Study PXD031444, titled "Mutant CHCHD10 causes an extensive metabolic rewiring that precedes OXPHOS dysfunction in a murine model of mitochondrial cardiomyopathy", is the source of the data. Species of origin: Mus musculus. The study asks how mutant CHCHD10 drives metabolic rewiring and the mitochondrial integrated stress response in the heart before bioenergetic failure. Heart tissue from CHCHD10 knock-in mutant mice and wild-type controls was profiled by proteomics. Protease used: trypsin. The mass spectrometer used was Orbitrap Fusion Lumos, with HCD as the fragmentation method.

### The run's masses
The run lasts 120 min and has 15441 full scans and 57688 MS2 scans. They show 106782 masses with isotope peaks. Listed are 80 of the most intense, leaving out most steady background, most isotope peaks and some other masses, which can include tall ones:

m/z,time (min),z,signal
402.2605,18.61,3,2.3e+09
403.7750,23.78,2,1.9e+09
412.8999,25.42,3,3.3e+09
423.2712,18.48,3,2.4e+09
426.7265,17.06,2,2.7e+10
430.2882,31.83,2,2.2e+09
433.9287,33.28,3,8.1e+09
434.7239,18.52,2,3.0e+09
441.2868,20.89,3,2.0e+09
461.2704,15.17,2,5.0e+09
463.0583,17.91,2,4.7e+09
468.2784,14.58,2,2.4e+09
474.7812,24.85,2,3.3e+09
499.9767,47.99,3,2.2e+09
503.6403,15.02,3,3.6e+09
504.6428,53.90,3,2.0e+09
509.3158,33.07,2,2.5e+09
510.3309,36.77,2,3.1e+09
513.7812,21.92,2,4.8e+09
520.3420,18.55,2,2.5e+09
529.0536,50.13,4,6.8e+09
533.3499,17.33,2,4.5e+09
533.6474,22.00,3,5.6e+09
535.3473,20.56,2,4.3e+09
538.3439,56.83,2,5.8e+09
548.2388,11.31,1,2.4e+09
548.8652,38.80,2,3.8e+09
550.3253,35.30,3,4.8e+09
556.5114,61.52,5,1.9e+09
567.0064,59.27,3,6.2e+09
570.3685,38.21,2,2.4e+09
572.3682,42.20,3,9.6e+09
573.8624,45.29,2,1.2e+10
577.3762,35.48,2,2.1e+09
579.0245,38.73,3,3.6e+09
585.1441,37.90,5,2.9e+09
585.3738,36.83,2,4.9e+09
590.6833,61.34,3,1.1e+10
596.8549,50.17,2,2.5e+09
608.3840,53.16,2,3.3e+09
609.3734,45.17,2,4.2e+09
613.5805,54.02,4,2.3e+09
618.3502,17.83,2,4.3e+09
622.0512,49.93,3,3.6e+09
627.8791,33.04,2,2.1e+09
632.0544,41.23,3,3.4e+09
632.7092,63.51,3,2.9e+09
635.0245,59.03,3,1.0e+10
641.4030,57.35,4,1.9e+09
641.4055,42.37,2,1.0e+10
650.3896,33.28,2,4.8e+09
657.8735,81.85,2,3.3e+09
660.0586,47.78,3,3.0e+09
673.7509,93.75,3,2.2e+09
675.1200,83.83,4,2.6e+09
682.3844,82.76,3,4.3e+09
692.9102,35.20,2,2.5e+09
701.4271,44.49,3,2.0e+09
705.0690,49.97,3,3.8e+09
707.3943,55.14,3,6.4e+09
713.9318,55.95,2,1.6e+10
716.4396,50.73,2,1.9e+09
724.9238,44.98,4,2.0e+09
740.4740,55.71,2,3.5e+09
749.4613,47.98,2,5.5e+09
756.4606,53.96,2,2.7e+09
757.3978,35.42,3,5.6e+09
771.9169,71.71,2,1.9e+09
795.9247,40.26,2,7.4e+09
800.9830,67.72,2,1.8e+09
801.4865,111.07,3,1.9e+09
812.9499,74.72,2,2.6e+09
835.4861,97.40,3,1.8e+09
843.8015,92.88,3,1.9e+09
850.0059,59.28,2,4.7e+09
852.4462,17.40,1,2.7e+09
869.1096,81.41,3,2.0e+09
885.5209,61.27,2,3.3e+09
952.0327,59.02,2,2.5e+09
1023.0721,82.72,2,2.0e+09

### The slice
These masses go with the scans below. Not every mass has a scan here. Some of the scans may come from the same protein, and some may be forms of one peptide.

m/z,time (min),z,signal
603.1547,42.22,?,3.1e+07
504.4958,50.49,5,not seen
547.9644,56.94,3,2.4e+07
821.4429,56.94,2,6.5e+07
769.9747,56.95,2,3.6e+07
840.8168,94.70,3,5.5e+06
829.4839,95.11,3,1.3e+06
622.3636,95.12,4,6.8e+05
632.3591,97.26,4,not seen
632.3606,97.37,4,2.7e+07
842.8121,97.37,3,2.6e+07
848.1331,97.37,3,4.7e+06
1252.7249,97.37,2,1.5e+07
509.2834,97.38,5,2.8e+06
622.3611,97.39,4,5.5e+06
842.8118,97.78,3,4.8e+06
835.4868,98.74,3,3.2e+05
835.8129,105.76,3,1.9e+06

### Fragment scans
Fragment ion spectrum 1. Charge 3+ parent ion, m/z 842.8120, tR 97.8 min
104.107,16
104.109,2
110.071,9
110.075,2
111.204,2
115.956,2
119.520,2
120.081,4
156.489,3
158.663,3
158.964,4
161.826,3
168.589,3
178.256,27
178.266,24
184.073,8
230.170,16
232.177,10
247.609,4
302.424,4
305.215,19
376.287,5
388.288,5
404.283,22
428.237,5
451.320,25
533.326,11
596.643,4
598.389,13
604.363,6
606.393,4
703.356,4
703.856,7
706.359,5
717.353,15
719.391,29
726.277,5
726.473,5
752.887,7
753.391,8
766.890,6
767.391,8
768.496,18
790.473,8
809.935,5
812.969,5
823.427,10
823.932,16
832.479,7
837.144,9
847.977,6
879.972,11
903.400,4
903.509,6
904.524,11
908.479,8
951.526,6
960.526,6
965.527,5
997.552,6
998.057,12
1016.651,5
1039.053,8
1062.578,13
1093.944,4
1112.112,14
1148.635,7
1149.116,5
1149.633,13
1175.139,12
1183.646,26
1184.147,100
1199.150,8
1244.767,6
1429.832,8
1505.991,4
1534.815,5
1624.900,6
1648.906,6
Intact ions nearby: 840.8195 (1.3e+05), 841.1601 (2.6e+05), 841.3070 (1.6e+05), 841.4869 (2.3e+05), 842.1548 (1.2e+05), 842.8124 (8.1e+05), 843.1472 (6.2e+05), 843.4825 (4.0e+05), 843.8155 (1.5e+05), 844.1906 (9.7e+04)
Peak assignments: {"imm(H)": 110.071, "imm(F)": 120.081, "cleaved tag": 305.215, "a1": 376.287, "b1": 404.283, "y1": 451.320, "b2": 533.326, "y2": 598.389, "b3": 604.363, "b11++": 717.353, "b4": 719.391, "b12++": 766.890, "b12++ M+1": 767.391, "y4": 768.496, "b13++": 823.427, "b13++ M+1": 823.932, "b5": 832.479, "parent-NH3+++": 837.144, "y13++": 847.977, "b14++": 879.972, "b6": 903.509, "y14++": 904.524, "b15++": 908.479, "b7": 960.526, "y16++": 997.552, "y16++ M+1": 998.057, "y8": 1244.767, "y10": 1429.832}
Best candidate: [TMTpro]-VEADLAGHGQEVLIGLFK[TMTpro] with a sodium ion in place of a proton (+21.982 Da) (unlocalised)
Probability: 90%
Competing matches: none close

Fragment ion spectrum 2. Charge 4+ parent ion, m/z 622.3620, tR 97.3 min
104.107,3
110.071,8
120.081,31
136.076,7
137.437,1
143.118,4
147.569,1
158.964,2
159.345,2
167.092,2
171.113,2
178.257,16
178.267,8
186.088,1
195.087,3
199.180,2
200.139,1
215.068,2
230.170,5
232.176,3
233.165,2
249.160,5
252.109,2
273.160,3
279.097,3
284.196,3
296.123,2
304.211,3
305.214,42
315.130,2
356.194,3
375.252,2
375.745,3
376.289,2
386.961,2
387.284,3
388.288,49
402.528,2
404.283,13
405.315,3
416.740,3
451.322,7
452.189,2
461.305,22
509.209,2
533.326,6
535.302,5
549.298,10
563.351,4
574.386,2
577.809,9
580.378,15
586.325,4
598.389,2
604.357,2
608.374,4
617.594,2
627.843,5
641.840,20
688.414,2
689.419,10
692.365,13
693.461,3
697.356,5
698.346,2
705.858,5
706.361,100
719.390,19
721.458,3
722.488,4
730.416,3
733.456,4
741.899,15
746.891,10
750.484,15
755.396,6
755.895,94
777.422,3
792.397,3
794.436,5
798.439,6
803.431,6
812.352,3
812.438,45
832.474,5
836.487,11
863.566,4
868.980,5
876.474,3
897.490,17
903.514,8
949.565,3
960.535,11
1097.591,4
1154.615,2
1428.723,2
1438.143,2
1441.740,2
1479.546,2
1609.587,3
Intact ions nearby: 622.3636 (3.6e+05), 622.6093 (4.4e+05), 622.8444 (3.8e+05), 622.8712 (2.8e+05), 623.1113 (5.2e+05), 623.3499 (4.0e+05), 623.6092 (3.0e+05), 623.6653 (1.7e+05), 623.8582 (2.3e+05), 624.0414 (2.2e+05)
Peak assignments: nothing assigned
Best candidate: no reliable match

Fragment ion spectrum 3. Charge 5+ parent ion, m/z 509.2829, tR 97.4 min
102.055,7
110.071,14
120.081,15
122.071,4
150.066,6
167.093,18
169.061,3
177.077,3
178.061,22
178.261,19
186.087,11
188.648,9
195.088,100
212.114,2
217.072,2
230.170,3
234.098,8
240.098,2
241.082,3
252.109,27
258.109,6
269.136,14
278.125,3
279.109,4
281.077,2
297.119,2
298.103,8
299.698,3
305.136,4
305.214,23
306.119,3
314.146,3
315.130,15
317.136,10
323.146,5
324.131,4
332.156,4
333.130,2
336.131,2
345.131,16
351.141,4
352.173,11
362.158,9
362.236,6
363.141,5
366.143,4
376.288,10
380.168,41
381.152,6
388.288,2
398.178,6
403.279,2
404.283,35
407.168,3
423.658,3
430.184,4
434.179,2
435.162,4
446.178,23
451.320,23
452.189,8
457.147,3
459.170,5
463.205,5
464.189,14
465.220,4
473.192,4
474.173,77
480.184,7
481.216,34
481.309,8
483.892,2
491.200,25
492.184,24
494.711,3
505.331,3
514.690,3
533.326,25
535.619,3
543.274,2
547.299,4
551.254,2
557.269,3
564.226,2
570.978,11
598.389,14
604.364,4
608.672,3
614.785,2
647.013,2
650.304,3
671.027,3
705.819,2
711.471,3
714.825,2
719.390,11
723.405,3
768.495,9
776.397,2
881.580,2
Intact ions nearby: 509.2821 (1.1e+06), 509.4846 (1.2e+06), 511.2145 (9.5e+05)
Relative to scan 1, the neutral mass is about 15.96 Da heavier. The peaks in common include that scan's b1, b2, b3, b4, y1, y2 and y4.
Peak assignments: {"imm(E)": 102.055, "imm(H)": 110.071, "imm(F)": 120.081, "int. GHG": 252.109, "y2++": 299.698, "cleaved tag": 305.214, "int. HGQ": 323.146, "a1": 376.288, "int. GHGQ": 380.168, "b1": 404.283, "y1": 451.320, "a2": 505.331, "b2": 533.326, "y12+++": 547.299, "y13+++": 570.978, "y2": 598.389, "b3": 604.364, "y14+++": 608.672, "y15+++": 647.013, "y3": 711.471, "b4": 719.390, "y10++": 723.405, "y4": 768.495, "y5": 881.580}
Best candidate: [TMTpro]-VEADLAGHGQEVLIGLFK[TMTpro], carrying a calcium ion in place of two protons (+37.947 Da) at an undetermined site
Probability: 90%
Competing matches: none close

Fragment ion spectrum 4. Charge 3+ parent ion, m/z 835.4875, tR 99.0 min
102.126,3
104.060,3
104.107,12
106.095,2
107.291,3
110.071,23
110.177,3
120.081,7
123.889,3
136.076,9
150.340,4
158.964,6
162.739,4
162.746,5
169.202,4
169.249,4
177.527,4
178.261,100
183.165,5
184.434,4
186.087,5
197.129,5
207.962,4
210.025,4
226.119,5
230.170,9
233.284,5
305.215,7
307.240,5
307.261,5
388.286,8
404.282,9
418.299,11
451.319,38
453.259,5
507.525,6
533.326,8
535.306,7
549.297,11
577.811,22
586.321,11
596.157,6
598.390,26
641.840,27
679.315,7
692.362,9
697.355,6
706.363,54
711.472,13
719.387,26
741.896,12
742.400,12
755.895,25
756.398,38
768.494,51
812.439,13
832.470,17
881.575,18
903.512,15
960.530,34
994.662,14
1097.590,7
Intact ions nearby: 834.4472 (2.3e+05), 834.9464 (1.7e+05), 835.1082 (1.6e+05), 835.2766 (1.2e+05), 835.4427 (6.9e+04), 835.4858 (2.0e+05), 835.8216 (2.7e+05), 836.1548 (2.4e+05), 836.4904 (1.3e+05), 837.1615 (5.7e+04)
Against scan 1, this peptide measures about 21.97 Da lighter. The peaks in common include scan 1's b2, b4, b5, b6, b7, y1, y2 and y4. Moved by the same mass, divided by the ion's charge: scan 1's b11++ to 706.363, b12++ to 755.895, b13++ to 812.439.
Peak assignments: {"imm(H)": 110.071, "imm(F)": 120.081, "int. GQ": 186.087, "cleaved tag": 305.215, "b1": 404.282, "y1": 451.319, "b2": 533.326, "b8++": 549.297, "b9++": 577.811, "y2": 598.390, "b10++": 641.840, "b11-H2O++": 697.355, "b11++": 706.363, "y3": 711.472, "b4": 719.387, "b12++": 755.895, "b12++ M+1": 756.398, "y4": 768.494, "b13++": 812.439, "b5": 832.470, "y5": 881.575, "b6": 903.512, "b7": 960.530, "y6": 994.662, "b8": 1097.590}
Best candidate: [TMTpro]-VEADLAGHGQEVLIGLFK[TMTpro]
Probability: 99%
Competing matches: none close

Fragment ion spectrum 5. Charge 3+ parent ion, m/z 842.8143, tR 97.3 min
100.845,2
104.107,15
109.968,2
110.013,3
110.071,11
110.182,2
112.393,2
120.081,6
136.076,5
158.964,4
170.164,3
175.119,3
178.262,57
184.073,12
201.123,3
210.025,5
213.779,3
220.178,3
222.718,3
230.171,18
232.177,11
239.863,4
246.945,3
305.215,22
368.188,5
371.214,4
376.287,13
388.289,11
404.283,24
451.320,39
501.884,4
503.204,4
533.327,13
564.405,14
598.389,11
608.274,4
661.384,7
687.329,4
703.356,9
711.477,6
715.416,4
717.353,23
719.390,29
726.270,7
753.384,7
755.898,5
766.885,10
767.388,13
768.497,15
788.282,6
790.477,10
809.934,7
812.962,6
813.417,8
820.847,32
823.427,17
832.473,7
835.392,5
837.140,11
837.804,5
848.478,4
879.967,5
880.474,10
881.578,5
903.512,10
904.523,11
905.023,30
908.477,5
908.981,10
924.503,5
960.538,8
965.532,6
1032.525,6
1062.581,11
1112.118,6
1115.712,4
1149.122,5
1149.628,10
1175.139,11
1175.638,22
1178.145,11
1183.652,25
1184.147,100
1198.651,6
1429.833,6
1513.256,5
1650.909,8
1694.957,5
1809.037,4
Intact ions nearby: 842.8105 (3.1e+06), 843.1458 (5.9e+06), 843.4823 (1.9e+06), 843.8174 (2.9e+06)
Same precursor as scan 1. Recurring here: that scan's b13++, b14++, b15++, y1, y2, y4, y10 and y14++.
Peak assignments: {"imm(H)": 110.071, "imm(F)": 120.081, "cleaved tag": 305.215, "a1": 376.287, "b1": 404.283, "y1": 451.320, "b2": 533.327, "y2": 598.389, "y3": 711.477, "y10++": 715.416, "b11++": 717.353, "b4": 719.390, "b12++": 766.885, "b12++ M+1": 767.388, "y4": 768.497, "b13++": 823.427, "b5": 832.473, "parent-NH3+++": 837.140, "b14++": 879.967, "b14++ M+1": 880.474, "y5": 881.578, "b6": 903.512, "y14++": 904.523, "b15++": 908.477, "b15++ M+1": 908.981, "b7": 960.538, "y10": 1429.833, "y13": 1694.957}
Best candidate: [TMTpro]-VEADLAGHGQEVLIGLFK[TMTpro] with a sodium ion in place of a proton (+21.982 Da); the site is not settled
Probability: 90%
Competing matches: none close

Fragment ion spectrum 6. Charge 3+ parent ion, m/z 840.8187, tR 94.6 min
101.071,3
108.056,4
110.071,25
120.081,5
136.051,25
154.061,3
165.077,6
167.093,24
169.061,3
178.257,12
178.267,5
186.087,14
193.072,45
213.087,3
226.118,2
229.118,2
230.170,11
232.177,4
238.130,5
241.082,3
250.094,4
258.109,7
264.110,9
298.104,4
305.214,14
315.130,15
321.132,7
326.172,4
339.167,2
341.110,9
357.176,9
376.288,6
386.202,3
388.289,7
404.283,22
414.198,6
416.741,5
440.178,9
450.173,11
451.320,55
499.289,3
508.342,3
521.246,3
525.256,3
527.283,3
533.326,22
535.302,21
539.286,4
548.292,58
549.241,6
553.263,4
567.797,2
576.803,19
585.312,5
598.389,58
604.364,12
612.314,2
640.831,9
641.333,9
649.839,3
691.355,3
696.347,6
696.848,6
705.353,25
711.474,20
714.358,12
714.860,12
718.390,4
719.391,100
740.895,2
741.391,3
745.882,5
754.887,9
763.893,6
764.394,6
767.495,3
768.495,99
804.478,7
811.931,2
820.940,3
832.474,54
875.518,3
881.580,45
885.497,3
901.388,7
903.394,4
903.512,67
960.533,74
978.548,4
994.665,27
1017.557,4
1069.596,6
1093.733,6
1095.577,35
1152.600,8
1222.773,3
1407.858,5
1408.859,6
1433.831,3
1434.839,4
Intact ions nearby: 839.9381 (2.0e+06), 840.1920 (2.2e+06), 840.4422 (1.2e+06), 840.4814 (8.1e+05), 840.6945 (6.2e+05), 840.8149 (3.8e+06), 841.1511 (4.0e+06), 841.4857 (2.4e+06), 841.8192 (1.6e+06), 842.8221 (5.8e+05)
Against scan 4, the neutral mass is about 15.99 Da heavier. Recurring here: scan 4's b6, b7, y1, y2, y3, y4, y5 and y6. Moved by the same mass, divided by the ion's charge: that scan's b10++ to 649.839, b11++ to 714.358, b12++ to 763.893.
Peak assignments: {"imm(Q)": 101.071, "imm(H)": 110.071, "imm(F)": 120.081, "int. GQ": 186.087, "int. DL": 229.118, "int. QE": 258.109, "cleaved tag": 305.214, "int. GQE": 315.130, "int. QEV-H2O": 339.167, "int. QEV": 357.176, "a1": 376.288, "b1": 404.283, "int. GQEV": 414.198, "y1": 451.320, "b2": 533.326, "b8-H2O++": 548.292, "b9-H2O++": 576.803, "y2": 598.389, "b3": 604.364, "b10-H2O++": 640.831, "b10-H2O++ M+1": 641.333, "b10++": 649.839, "b11-H2O++": 705.353, "y3": 711.474, "b11++": 714.358, "b11++ M+1": 714.860, "b4": 719.391, "b12-H2O++": 754.887, "b12++": 763.893, "b12++ M+1": 764.394, "y4": 768.495, "a5": 804.478, "b5": 832.474, "a6": 875.518, "y5": 881.580, "b6-H2O": 885.497, "b6": 903.512, "b7": 960.533, "y6": 994.665, "y7": 1093.733, "b8-H2O": 1095.577, "b9-H2O": 1152.600, "y8": 1222.773, "y10": 1407.858, "y10 M+1": 1408.859}
Best candidate: [TMTpro]-VEADLAGH[Oxidation]GQEVLIGLFK[TMTpro]
Probability: 90%
Competing matches: none close

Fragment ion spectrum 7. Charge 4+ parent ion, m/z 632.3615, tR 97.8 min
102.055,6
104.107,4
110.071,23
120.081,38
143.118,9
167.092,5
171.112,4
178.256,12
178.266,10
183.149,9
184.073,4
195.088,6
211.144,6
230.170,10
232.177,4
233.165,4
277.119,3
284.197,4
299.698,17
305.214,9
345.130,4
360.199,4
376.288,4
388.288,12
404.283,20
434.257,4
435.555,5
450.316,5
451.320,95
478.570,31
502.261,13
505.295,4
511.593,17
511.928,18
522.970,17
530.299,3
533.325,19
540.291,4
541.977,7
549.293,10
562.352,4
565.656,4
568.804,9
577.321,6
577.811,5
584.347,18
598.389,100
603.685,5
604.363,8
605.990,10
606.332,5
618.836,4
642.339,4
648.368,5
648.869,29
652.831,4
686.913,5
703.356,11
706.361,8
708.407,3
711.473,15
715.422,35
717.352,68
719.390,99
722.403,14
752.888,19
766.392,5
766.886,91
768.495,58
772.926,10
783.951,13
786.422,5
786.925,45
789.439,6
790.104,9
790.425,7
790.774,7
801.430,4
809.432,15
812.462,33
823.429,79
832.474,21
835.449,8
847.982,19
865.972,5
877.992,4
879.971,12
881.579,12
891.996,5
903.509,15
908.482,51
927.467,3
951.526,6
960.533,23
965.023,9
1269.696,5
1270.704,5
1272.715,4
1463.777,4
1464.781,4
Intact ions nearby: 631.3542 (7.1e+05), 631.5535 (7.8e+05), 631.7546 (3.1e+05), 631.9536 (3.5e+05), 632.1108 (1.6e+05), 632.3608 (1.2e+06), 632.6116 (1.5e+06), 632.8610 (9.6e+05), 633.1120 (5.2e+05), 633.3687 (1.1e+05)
Same neutral mass as scan 1, in a different charge state and at about the same time. Recurring here: scan 1's b12++, b13++, b14++, b15++, y1, y2, y4 and y13++.
Peak assignments: {"imm(E)": 102.055, "imm(H)": 110.071, "imm(F)": 120.081, "int. IG-CO": 143.118, "int. GH-CO": 167.092, "int. IG": 171.112, "int. GH": 195.088, "int. LIG": 284.197, "y2++": 299.698, "cleaved tag": 305.214, "a1": 376.288, "b1": 404.283, "y1": 451.320, "y11+++": 522.970, "b2": 533.325, "b8-H2O++": 540.291, "y12+++": 541.977, "y13+++": 565.656, "b9-H2O++": 568.804, "b9++": 577.811, "y2": 598.389, "b3": 604.363, "y9++": 686.913, "y3": 711.473, "y10++": 715.422, "b11++": 717.352, "b4": 719.390, "b12++": 766.886, "y4": 768.495, "y11++": 783.951, "y12++": 812.462, "b13++": 823.429, "b5": 832.474, "y13++": 847.982, "b14++": 879.971, "y5": 881.579, "b6": 903.509, "b15++": 908.482, "b7": 960.533, "b16++": 965.023}
Best candidate: [TMTpro]-VEADLAGHGQEVLIGLFK[TMTpro], carrying a sodium ion in place of a proton (+21.982 Da) at an undetermined site
Probability: 90%
Competing matches: none close

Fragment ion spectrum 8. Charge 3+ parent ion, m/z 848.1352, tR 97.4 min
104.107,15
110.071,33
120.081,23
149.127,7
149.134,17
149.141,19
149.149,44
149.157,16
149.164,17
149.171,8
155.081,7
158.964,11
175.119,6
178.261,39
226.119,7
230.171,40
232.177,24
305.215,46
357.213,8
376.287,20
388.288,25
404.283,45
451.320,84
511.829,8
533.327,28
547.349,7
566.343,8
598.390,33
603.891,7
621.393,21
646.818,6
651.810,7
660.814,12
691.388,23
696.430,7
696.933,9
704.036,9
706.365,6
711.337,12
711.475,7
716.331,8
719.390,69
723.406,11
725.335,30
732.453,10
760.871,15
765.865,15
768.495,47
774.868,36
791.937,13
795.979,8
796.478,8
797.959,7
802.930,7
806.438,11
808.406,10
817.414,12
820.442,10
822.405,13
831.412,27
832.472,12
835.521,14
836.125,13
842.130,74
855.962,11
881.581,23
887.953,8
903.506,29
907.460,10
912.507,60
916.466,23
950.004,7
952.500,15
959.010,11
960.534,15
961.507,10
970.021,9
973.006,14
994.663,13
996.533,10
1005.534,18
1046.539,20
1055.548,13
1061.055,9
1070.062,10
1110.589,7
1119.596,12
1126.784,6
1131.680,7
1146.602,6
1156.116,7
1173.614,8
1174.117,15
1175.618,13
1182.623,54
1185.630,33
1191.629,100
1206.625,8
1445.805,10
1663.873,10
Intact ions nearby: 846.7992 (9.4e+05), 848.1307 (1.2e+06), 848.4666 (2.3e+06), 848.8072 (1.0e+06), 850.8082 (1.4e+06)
Same neutral mass and time as scan 3, whose b2, b4, y2, y3, y4, y5 and y10++ recur. So it is probably the same peptide, although on its own this scan gives no match.
Peak assignments: nothing assigned
Best candidate: unassigned

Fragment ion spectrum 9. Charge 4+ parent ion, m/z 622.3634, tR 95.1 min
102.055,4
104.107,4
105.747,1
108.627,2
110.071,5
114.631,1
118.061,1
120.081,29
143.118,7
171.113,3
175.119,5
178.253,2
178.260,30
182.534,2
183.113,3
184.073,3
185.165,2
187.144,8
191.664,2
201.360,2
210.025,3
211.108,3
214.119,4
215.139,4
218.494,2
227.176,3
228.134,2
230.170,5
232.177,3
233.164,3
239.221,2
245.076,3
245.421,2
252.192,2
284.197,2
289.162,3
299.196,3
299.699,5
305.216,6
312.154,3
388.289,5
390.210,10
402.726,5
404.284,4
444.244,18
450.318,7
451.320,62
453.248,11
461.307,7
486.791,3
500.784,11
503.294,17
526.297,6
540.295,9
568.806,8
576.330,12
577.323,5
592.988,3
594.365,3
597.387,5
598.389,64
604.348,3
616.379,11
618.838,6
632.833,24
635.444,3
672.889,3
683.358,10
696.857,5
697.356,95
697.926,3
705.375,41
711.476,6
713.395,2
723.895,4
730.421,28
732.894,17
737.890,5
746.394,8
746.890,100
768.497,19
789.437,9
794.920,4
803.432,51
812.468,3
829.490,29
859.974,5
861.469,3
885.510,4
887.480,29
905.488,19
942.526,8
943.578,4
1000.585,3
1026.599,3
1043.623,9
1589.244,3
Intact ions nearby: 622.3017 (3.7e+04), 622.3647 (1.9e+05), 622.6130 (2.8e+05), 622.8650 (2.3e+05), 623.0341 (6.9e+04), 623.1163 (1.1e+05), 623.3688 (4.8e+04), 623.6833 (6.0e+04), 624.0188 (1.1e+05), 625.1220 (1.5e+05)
Against scan 4, this peptide measures about 18.02 Da lighter. The peaks in common include that scan's b1, y1, y2, y3 and y4. Moved by the same mass, divided by the ion's charge: scan 4's b6 to 885.510, b7 to 942.526, b8++ to 540.295, b9++ to 568.806, b10++ to 632.833.
Peak assignments: {"imm(E)": 102.055, "imm(H)": 110.071, "imm(F)": 120.081, "int. IG-CO": 143.118, "int. IG": 171.113, "int. D[Dehydrated]L-CO": 183.113, "int. D[Dehydrated]L": 211.108, "int. LI": 227.176, "int. LIG": 284.197, "y2++": 299.699, "cleaved tag": 305.216, "b1": 404.284, "y1": 451.320, "b8++": 540.295, "b9++": 568.806, "y2": 598.389, "b10++": 632.833, "b11++": 697.356, "y3": 711.476, "b12-H2O++": 737.890, "b12++": 746.890, "y4": 768.497, "b13-NH3++": 794.920, "b13++": 803.432, "b14++": 859.974, "b6": 885.510, "b7": 942.526}
Best candidate: [TMTpro]-VEAD[Dehydrated]LAGHGQEVLIGLFK[TMTpro]
Probability: 55%
Competing matches: [TMTpro]-VE[Dehydrated]ADLAGHGQEVLIGLFK[TMTpro] (30%)

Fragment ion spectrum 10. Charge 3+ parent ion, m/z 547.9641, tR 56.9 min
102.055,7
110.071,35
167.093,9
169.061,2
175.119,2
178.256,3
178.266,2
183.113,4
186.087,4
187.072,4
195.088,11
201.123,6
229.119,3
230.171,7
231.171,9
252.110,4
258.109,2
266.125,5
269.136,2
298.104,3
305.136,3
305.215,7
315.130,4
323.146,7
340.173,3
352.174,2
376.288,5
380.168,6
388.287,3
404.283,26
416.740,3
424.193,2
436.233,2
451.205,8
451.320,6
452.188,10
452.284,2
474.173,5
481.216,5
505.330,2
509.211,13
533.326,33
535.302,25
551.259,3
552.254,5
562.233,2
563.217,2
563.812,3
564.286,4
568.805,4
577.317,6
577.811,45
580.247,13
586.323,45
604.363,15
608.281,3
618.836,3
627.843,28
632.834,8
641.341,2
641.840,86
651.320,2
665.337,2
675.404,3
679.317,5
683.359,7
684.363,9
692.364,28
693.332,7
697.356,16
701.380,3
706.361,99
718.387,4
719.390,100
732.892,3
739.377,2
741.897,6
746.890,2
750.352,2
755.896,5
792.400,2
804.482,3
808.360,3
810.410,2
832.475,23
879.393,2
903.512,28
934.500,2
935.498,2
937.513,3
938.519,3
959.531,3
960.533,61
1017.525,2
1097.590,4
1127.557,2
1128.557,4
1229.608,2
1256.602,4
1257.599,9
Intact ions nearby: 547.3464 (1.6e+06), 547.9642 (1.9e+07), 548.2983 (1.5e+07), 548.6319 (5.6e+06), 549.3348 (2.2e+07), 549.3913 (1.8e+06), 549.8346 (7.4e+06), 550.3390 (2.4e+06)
Against scan 4, the neutral mass is about 862.57 Da lighter. Recurring here: scan 4's b5, b6, b7, b8, b9++, b10++, b11++ and b12++.
Peak assignments: {"imm(E)": 102.055, "imm(H)": 110.071, "int. GH-CO": 167.093, "int. GQ": 186.087, "int. AD": 187.072, "int. GH": 195.088, "int. DL-CO": 201.123, "int. DL": 229.119, "y2": 231.171, "int. GHG": 252.110, "int. QE": 258.109, "int. AGH": 266.125, "cleaved tag": 305.215, "int. GQE": 315.130, "int. HGQ": 323.146, "a1": 376.288, "int. GHGQ": 380.168, "b1": 404.283, "int. HGQE": 452.188, "a2": 505.330, "b2": 533.326, "b9-H2O++": 568.805, "b9++": 577.811, "b3": 604.363, "b10-H2O++": 632.834, "b10++": 641.840, "b11-H2O++": 697.356, "b4-H2O": 701.380, "b11++": 706.361, "b4": 719.390, "y7": 739.377, "b12-H2O++": 746.890, "b12++": 755.896, "y8-H2O": 792.400, "a5": 804.482, "y8": 810.410, "b5": 832.475, "b6": 903.512, "b7": 960.533, "b8": 1097.590}
Best candidate: [TMTpro]-VEADLAGHGQEVL
Probability: 80%
Competing matches: [TMTpro]-VEADIAGHGQEVL (20%)

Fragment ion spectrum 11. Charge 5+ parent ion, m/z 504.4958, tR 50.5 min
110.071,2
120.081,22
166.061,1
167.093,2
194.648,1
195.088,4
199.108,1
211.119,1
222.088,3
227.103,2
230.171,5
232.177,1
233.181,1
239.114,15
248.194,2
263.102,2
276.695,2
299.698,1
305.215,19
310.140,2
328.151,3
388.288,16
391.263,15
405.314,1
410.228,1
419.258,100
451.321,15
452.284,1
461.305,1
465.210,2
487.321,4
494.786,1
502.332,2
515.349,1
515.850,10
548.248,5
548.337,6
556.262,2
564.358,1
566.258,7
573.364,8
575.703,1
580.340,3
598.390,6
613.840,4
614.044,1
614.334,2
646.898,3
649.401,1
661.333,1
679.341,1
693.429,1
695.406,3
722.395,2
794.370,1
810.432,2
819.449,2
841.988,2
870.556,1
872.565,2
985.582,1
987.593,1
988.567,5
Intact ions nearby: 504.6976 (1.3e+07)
Peak assignments: {"imm(H)": 110.071, "imm(F)": 120.081, "a2": 211.119, "b2": 239.114, "y2++": 299.698, "cleaved tag": 305.215, "int. PET-H2O": 310.140, "int. PET": 328.151, "y1": 451.321, "b4": 465.210, "y3++": 515.850, "b5-H2O": 548.248, "int. PETLD": 556.262, "y4-H2O++": 564.358, "b5": 566.258, "y4++": 573.364, "y6+++": 575.703, "y2": 598.390, "b8++": 613.840, "y7+++": 614.044, "y5++": 646.898, "b6-H2O": 661.333, "b6": 679.341, "int. DK[TMTpro]F": 695.406, "b7": 794.370, "int. DK[TMTpro]FD": 810.432, "int. PETLDK[TMTpro]": 988.567}
Best candidate: THPETLDK[TMTpro]FDK[TMTpro]FK[TMTpro]
Probability: 99%
Competing matches: none close

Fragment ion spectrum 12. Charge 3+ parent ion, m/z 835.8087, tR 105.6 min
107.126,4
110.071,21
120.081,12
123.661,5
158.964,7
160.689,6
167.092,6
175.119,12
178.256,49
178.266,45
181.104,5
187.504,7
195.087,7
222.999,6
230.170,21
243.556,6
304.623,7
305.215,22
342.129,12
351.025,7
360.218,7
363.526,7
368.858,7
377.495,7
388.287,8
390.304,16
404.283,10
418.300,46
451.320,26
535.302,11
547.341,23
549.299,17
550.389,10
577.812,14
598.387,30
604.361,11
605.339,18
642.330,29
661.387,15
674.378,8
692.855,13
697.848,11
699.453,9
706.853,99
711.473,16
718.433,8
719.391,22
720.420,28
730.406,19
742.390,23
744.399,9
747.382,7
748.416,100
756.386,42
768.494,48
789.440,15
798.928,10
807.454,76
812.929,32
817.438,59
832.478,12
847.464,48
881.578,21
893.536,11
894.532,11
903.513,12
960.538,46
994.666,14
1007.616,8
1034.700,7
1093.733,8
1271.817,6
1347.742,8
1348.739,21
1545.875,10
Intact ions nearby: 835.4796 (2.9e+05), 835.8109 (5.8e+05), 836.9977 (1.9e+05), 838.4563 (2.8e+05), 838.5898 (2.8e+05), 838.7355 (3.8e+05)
Against scan 4, this peptide measures about 0.96 Da heavier. Shared peaks include that scan's b8++, b9++, y1, y2, y3, y4, y5 and y6. Moved by the same mass, divided by the ion's charge: scan 4's b10++ to 642.330, b11++ to 706.853, b12++ to 756.386, b13++ to 812.929.
Peak assignments: {"imm(H)": 110.071, "imm(F)": 120.081, "cleaved tag": 305.215, "b1": 404.283, "y1": 451.320, "b8++": 549.299, "b9++": 577.812, "y2": 598.387, "b3": 604.361, "b10++": 642.330, "b11-H2O++": 697.848, "b11++": 706.853, "y3": 711.473, "b4": 719.391, "b12-H2O++": 747.382, "b12++": 756.386, "y4": 768.494, "b13++": 812.929, "b5": 832.478, "y5": 881.578, "b6": 903.513, "b7": 960.538, "y6": 994.666, "y7": 1093.733}
Best candidate: [TMTpro]-VEADLAGHGQ[Deamidated]EVLIGLFK[TMTpro]
Probability: 90%
Competing matches: none close

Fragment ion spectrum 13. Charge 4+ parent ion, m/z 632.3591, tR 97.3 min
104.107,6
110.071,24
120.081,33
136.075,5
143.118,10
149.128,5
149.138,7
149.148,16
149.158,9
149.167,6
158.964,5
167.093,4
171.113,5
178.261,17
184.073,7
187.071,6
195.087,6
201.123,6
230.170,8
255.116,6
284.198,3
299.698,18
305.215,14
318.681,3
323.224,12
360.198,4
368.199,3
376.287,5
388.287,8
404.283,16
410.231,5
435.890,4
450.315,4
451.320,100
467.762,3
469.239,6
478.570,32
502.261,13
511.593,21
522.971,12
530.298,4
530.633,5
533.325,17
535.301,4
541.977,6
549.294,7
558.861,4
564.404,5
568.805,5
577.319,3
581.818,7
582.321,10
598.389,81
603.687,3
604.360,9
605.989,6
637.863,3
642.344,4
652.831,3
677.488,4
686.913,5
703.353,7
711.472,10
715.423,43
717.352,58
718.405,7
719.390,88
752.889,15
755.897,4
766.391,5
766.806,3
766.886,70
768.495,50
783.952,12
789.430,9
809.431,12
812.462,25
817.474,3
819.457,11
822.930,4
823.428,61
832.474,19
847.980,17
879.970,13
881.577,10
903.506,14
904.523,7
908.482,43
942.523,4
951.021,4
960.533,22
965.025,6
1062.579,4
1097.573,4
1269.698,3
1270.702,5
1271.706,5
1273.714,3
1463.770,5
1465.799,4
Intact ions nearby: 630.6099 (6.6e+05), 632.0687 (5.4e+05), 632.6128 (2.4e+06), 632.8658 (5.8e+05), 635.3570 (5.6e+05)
Same neutral mass as scan 1, at another charge. Shared peaks include scan 1's b13++, b14++, b15++, y1, y2, y4, y13++ and y14++.
Peak assignments: {"imm(H)": 110.071, "imm(F)": 120.081, "int. IG-CO": 143.118, "int. GH-CO": 167.093, "int. IG": 171.113, "int. AD": 187.071, "int. GH": 195.087, "int. LIG": 284.198, "y2++": 299.698, "cleaved tag": 305.215, "a1": 376.287, "b1": 404.283, "y1": 451.320, "y11+++": 522.971, "b2": 533.325, "y12+++": 541.977, "b9-H2O++": 568.805, "y2": 598.389, "b3": 604.360, "y9++": 686.913, "y3": 711.472, "y10++": 715.423, "b11++": 717.352, "b4": 719.390, "b12++": 766.886, "y4": 768.495, "y11++": 783.952, "y12++": 812.462, "b13++": 823.428, "b5": 832.474, "y13++": 847.980, "b14++": 879.970, "y5": 881.577, "b6": 903.506, "y14++": 904.523, "b15++": 908.482, "b7-H2O": 942.523, "b7": 960.533, "b16++": 965.025}
Best candidate: [TMTpro]-VEADLAGHGQEVLIGLFK[TMTpro], carrying a sodium ion in place of a proton (+21.982 Da) at an undetermined site
Probability: 90%
Competing matches: none close

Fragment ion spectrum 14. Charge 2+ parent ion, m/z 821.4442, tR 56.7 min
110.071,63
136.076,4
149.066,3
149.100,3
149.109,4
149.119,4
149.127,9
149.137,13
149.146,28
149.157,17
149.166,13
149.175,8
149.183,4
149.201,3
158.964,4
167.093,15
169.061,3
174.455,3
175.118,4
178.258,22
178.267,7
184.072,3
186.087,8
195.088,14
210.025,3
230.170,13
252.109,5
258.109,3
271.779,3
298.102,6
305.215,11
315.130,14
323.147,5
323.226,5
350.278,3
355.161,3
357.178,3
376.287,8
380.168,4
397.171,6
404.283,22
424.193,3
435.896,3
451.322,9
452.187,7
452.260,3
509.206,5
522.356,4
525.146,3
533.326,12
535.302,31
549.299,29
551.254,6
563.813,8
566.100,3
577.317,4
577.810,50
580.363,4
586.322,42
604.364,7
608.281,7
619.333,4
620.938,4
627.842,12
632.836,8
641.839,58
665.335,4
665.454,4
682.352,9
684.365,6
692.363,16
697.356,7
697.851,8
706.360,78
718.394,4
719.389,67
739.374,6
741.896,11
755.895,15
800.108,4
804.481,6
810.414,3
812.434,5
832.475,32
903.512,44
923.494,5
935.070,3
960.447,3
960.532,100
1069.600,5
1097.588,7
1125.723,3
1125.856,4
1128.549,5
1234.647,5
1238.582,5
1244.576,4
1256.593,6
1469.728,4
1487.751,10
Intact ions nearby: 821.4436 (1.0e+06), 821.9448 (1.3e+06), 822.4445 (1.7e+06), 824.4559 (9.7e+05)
Relative to scan 4, the neutral mass is about 862.57 Da lighter. Recurring here: that scan's b6, b7, b8, b8++, b9++, b10++, b11++ and b12++.
Peak assignments: {"imm(H)": 110.071, "int. GH-CO": 167.093, "int. GQ": 186.087, "int. GH": 195.088, "int. GHG": 252.109, "int. QE": 258.109, "cleaved tag": 305.215, "int. GQE": 315.130, "int. HGQ": 323.147, "int. QEV": 357.178, "a1": 376.287, "int. GHGQ": 380.168, "b1": 404.283, "int. HGQE": 452.187, "b2": 533.326, "b8++": 549.299, "b9++": 577.810, "b3": 604.364, "b10-H2O++": 632.836, "b10++": 641.839, "y6": 682.352, "b11-H2O++": 697.356, "b11-NH3++": 697.851, "b11++": 706.360, "b4": 719.389, "y7": 739.374, "b12++": 755.895, "a5": 804.481, "y8": 810.414, "parent-H2O++": 812.434, "b5": 832.475, "b6": 903.512, "y9": 923.494, "b7": 960.532, "a8": 1069.600, "b8": 1097.588}
Best candidate: [TMTpro]-VEADLAGHGQEVL
Probability: 80%
Competing matches: [TMTpro]-VEADIAGHGQEVL (20%)

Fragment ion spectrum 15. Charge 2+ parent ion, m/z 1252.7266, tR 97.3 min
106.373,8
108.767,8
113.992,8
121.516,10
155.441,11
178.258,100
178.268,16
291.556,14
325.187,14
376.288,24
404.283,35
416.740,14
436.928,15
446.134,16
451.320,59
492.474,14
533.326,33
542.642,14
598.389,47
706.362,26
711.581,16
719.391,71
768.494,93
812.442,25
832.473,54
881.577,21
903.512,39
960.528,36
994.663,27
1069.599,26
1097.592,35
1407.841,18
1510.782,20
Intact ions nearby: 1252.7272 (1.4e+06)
The same neutral mass as scan 4, in a different charge state, but 2 min earlier. Recurring here: that scan's b8, b11++, b13++, y1, y2, y4, y5 and y6.
Peak assignments: {"a1": 376.288, "b1": 404.283, "y1": 451.320, "b2": 533.326, "y2": 598.389, "b11++": 706.362, "b4": 719.391, "y4": 768.494, "b13++": 812.442, "b5": 832.473, "y5": 881.577, "b6": 903.512, "b7": 960.528, "y6": 994.663, "a8": 1069.599, "b8": 1097.592, "b12": 1510.782}
Best candidate: [TMTpro]-VEADLAGHGQEVLIGLFK[TMTpro]
Probability: 99%
Competing matches: none close

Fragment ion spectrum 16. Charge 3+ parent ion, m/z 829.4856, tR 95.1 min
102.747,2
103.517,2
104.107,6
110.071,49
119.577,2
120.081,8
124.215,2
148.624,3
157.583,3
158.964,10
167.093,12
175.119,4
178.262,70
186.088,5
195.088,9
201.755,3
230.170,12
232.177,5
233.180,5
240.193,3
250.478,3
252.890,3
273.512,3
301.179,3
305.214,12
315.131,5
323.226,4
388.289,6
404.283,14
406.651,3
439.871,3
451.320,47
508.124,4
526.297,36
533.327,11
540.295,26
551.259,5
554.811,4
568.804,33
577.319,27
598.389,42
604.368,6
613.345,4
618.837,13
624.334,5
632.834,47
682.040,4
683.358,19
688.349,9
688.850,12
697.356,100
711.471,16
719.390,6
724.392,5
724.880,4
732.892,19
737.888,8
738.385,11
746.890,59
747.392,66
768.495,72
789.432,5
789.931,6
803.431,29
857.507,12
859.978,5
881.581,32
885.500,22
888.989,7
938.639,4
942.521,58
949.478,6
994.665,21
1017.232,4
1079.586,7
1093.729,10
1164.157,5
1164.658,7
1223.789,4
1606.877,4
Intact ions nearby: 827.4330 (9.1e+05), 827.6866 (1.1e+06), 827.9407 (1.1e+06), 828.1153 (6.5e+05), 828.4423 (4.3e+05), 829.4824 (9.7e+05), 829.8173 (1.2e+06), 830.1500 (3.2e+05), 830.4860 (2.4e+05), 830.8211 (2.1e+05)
Peak assignments: {"imm(H)": 110.071, "imm(F)": 120.081, "int. GH-CO": 167.093, "int. GQ": 186.088, "int. GH": 195.088, "cleaved tag": 305.214, "int. GQE": 315.131, "b1": 404.283, "y1": 451.320, "b2": 533.327, "b8++": 540.295, "b9++": 568.804, "y2": 598.389, "b3": 604.368, "b10++": 632.834, "b11-H2O++": 688.349, "b11-H2O++ M+1": 688.850, "b11++": 697.356, "y3": 711.471, "b12-H2O++": 737.888, "b12-H2O++ M+1": 738.385, "b12++": 746.890, "b12++ M+1": 747.392, "y4": 768.495, "b13++": 803.431, "a6": 857.507, "b14++": 859.978, "y5": 881.581, "b6": 885.500, "b7": 942.521, "y6": 994.665, "b8": 1079.586, "y7": 1093.729}
Best candidate: [TMTpro]-VEAD[Dehydrated]LAGHGQEVLIGLFK[TMTpro]
Probability: 45%
Competing matches: none close

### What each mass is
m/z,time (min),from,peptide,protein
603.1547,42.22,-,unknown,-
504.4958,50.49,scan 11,THPETLDK[TMTpro]FDK[TMTpro]FK[TMTpro],Mb
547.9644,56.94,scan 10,[TMTpro]-VEADLAGHGQEVL (I or L uncertain),Mb
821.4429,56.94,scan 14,[TMTpro]-VEADLAGHGQEVL (I or L uncertain),Mb
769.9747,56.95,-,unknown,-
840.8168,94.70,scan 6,[TMTpro]-VEADLAGH[Oxidation]GQEVLIGLFK[TMTpro],Mb
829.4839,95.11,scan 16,[TMTpro]-VEAD[Dehydrated]LAGHGQEVLIGLFK[TMTpro] (only a guess),"Mb, if the peptide is right"
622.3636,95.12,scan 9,[TMTpro]-VEAD[Dehydrated]LAGHGQEVLIGLFK[TMTpro] (site uncertain),Mb
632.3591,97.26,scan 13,[TMTpro]-VEADLAGHGQEVLIGLFK[TMTpro] with a sodium ion in place of a proton (+21.982 Da) (unlocalised),Mb
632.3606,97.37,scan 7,[TMTpro]-VEADLAGHGQEVLIGLFK[TMTpro] with a sodium ion in place of a proton (+21.982 Da); the site is not settled,Mb
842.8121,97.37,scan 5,[TMTpro]-VEADLAGHGQEVLIGLFK[TMTpro] + a sodium ion in place of a proton (+21.982 Da) (site open),Mb
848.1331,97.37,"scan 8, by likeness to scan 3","[TMTpro]-VEADLAGHGQEVLIGLFK[TMTpro] plus a calcium ion in place of two protons (+37.947 Da), site not determined",Mb
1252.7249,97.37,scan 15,[TMTpro]-VEADLAGHGQEVLIGLFK[TMTpro],Mb
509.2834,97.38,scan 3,"[TMTpro]-VEADLAGHGQEVLIGLFK[TMTpro] and a calcium ion in place of two protons (+37.947 Da), position not fixed by the fragments",Mb
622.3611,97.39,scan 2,unknown,-
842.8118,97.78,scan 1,"[TMTpro]-VEADLAGHGQEVLIGLFK[TMTpro] and a sodium ion in place of a proton (+21.982 Da), position not fixed by the fragments",Mb
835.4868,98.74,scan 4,[TMTpro]-VEADLAGHGQEVLIGLFK[TMTpro],Mb
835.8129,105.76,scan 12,[TMTpro]-VEADLAGHGQ[Deamidated]EVLIGLFK[TMTpro],Mb

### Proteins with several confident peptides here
- Scans 1, 3, 4, 5, 6, 7, 9, 10, 11, 12, 13, 14 and 15: 3 peptides of Myoglobin (Mb, P04247). These scans cover residues 18-48 of its 154 residues. Scan 16 may belong here too.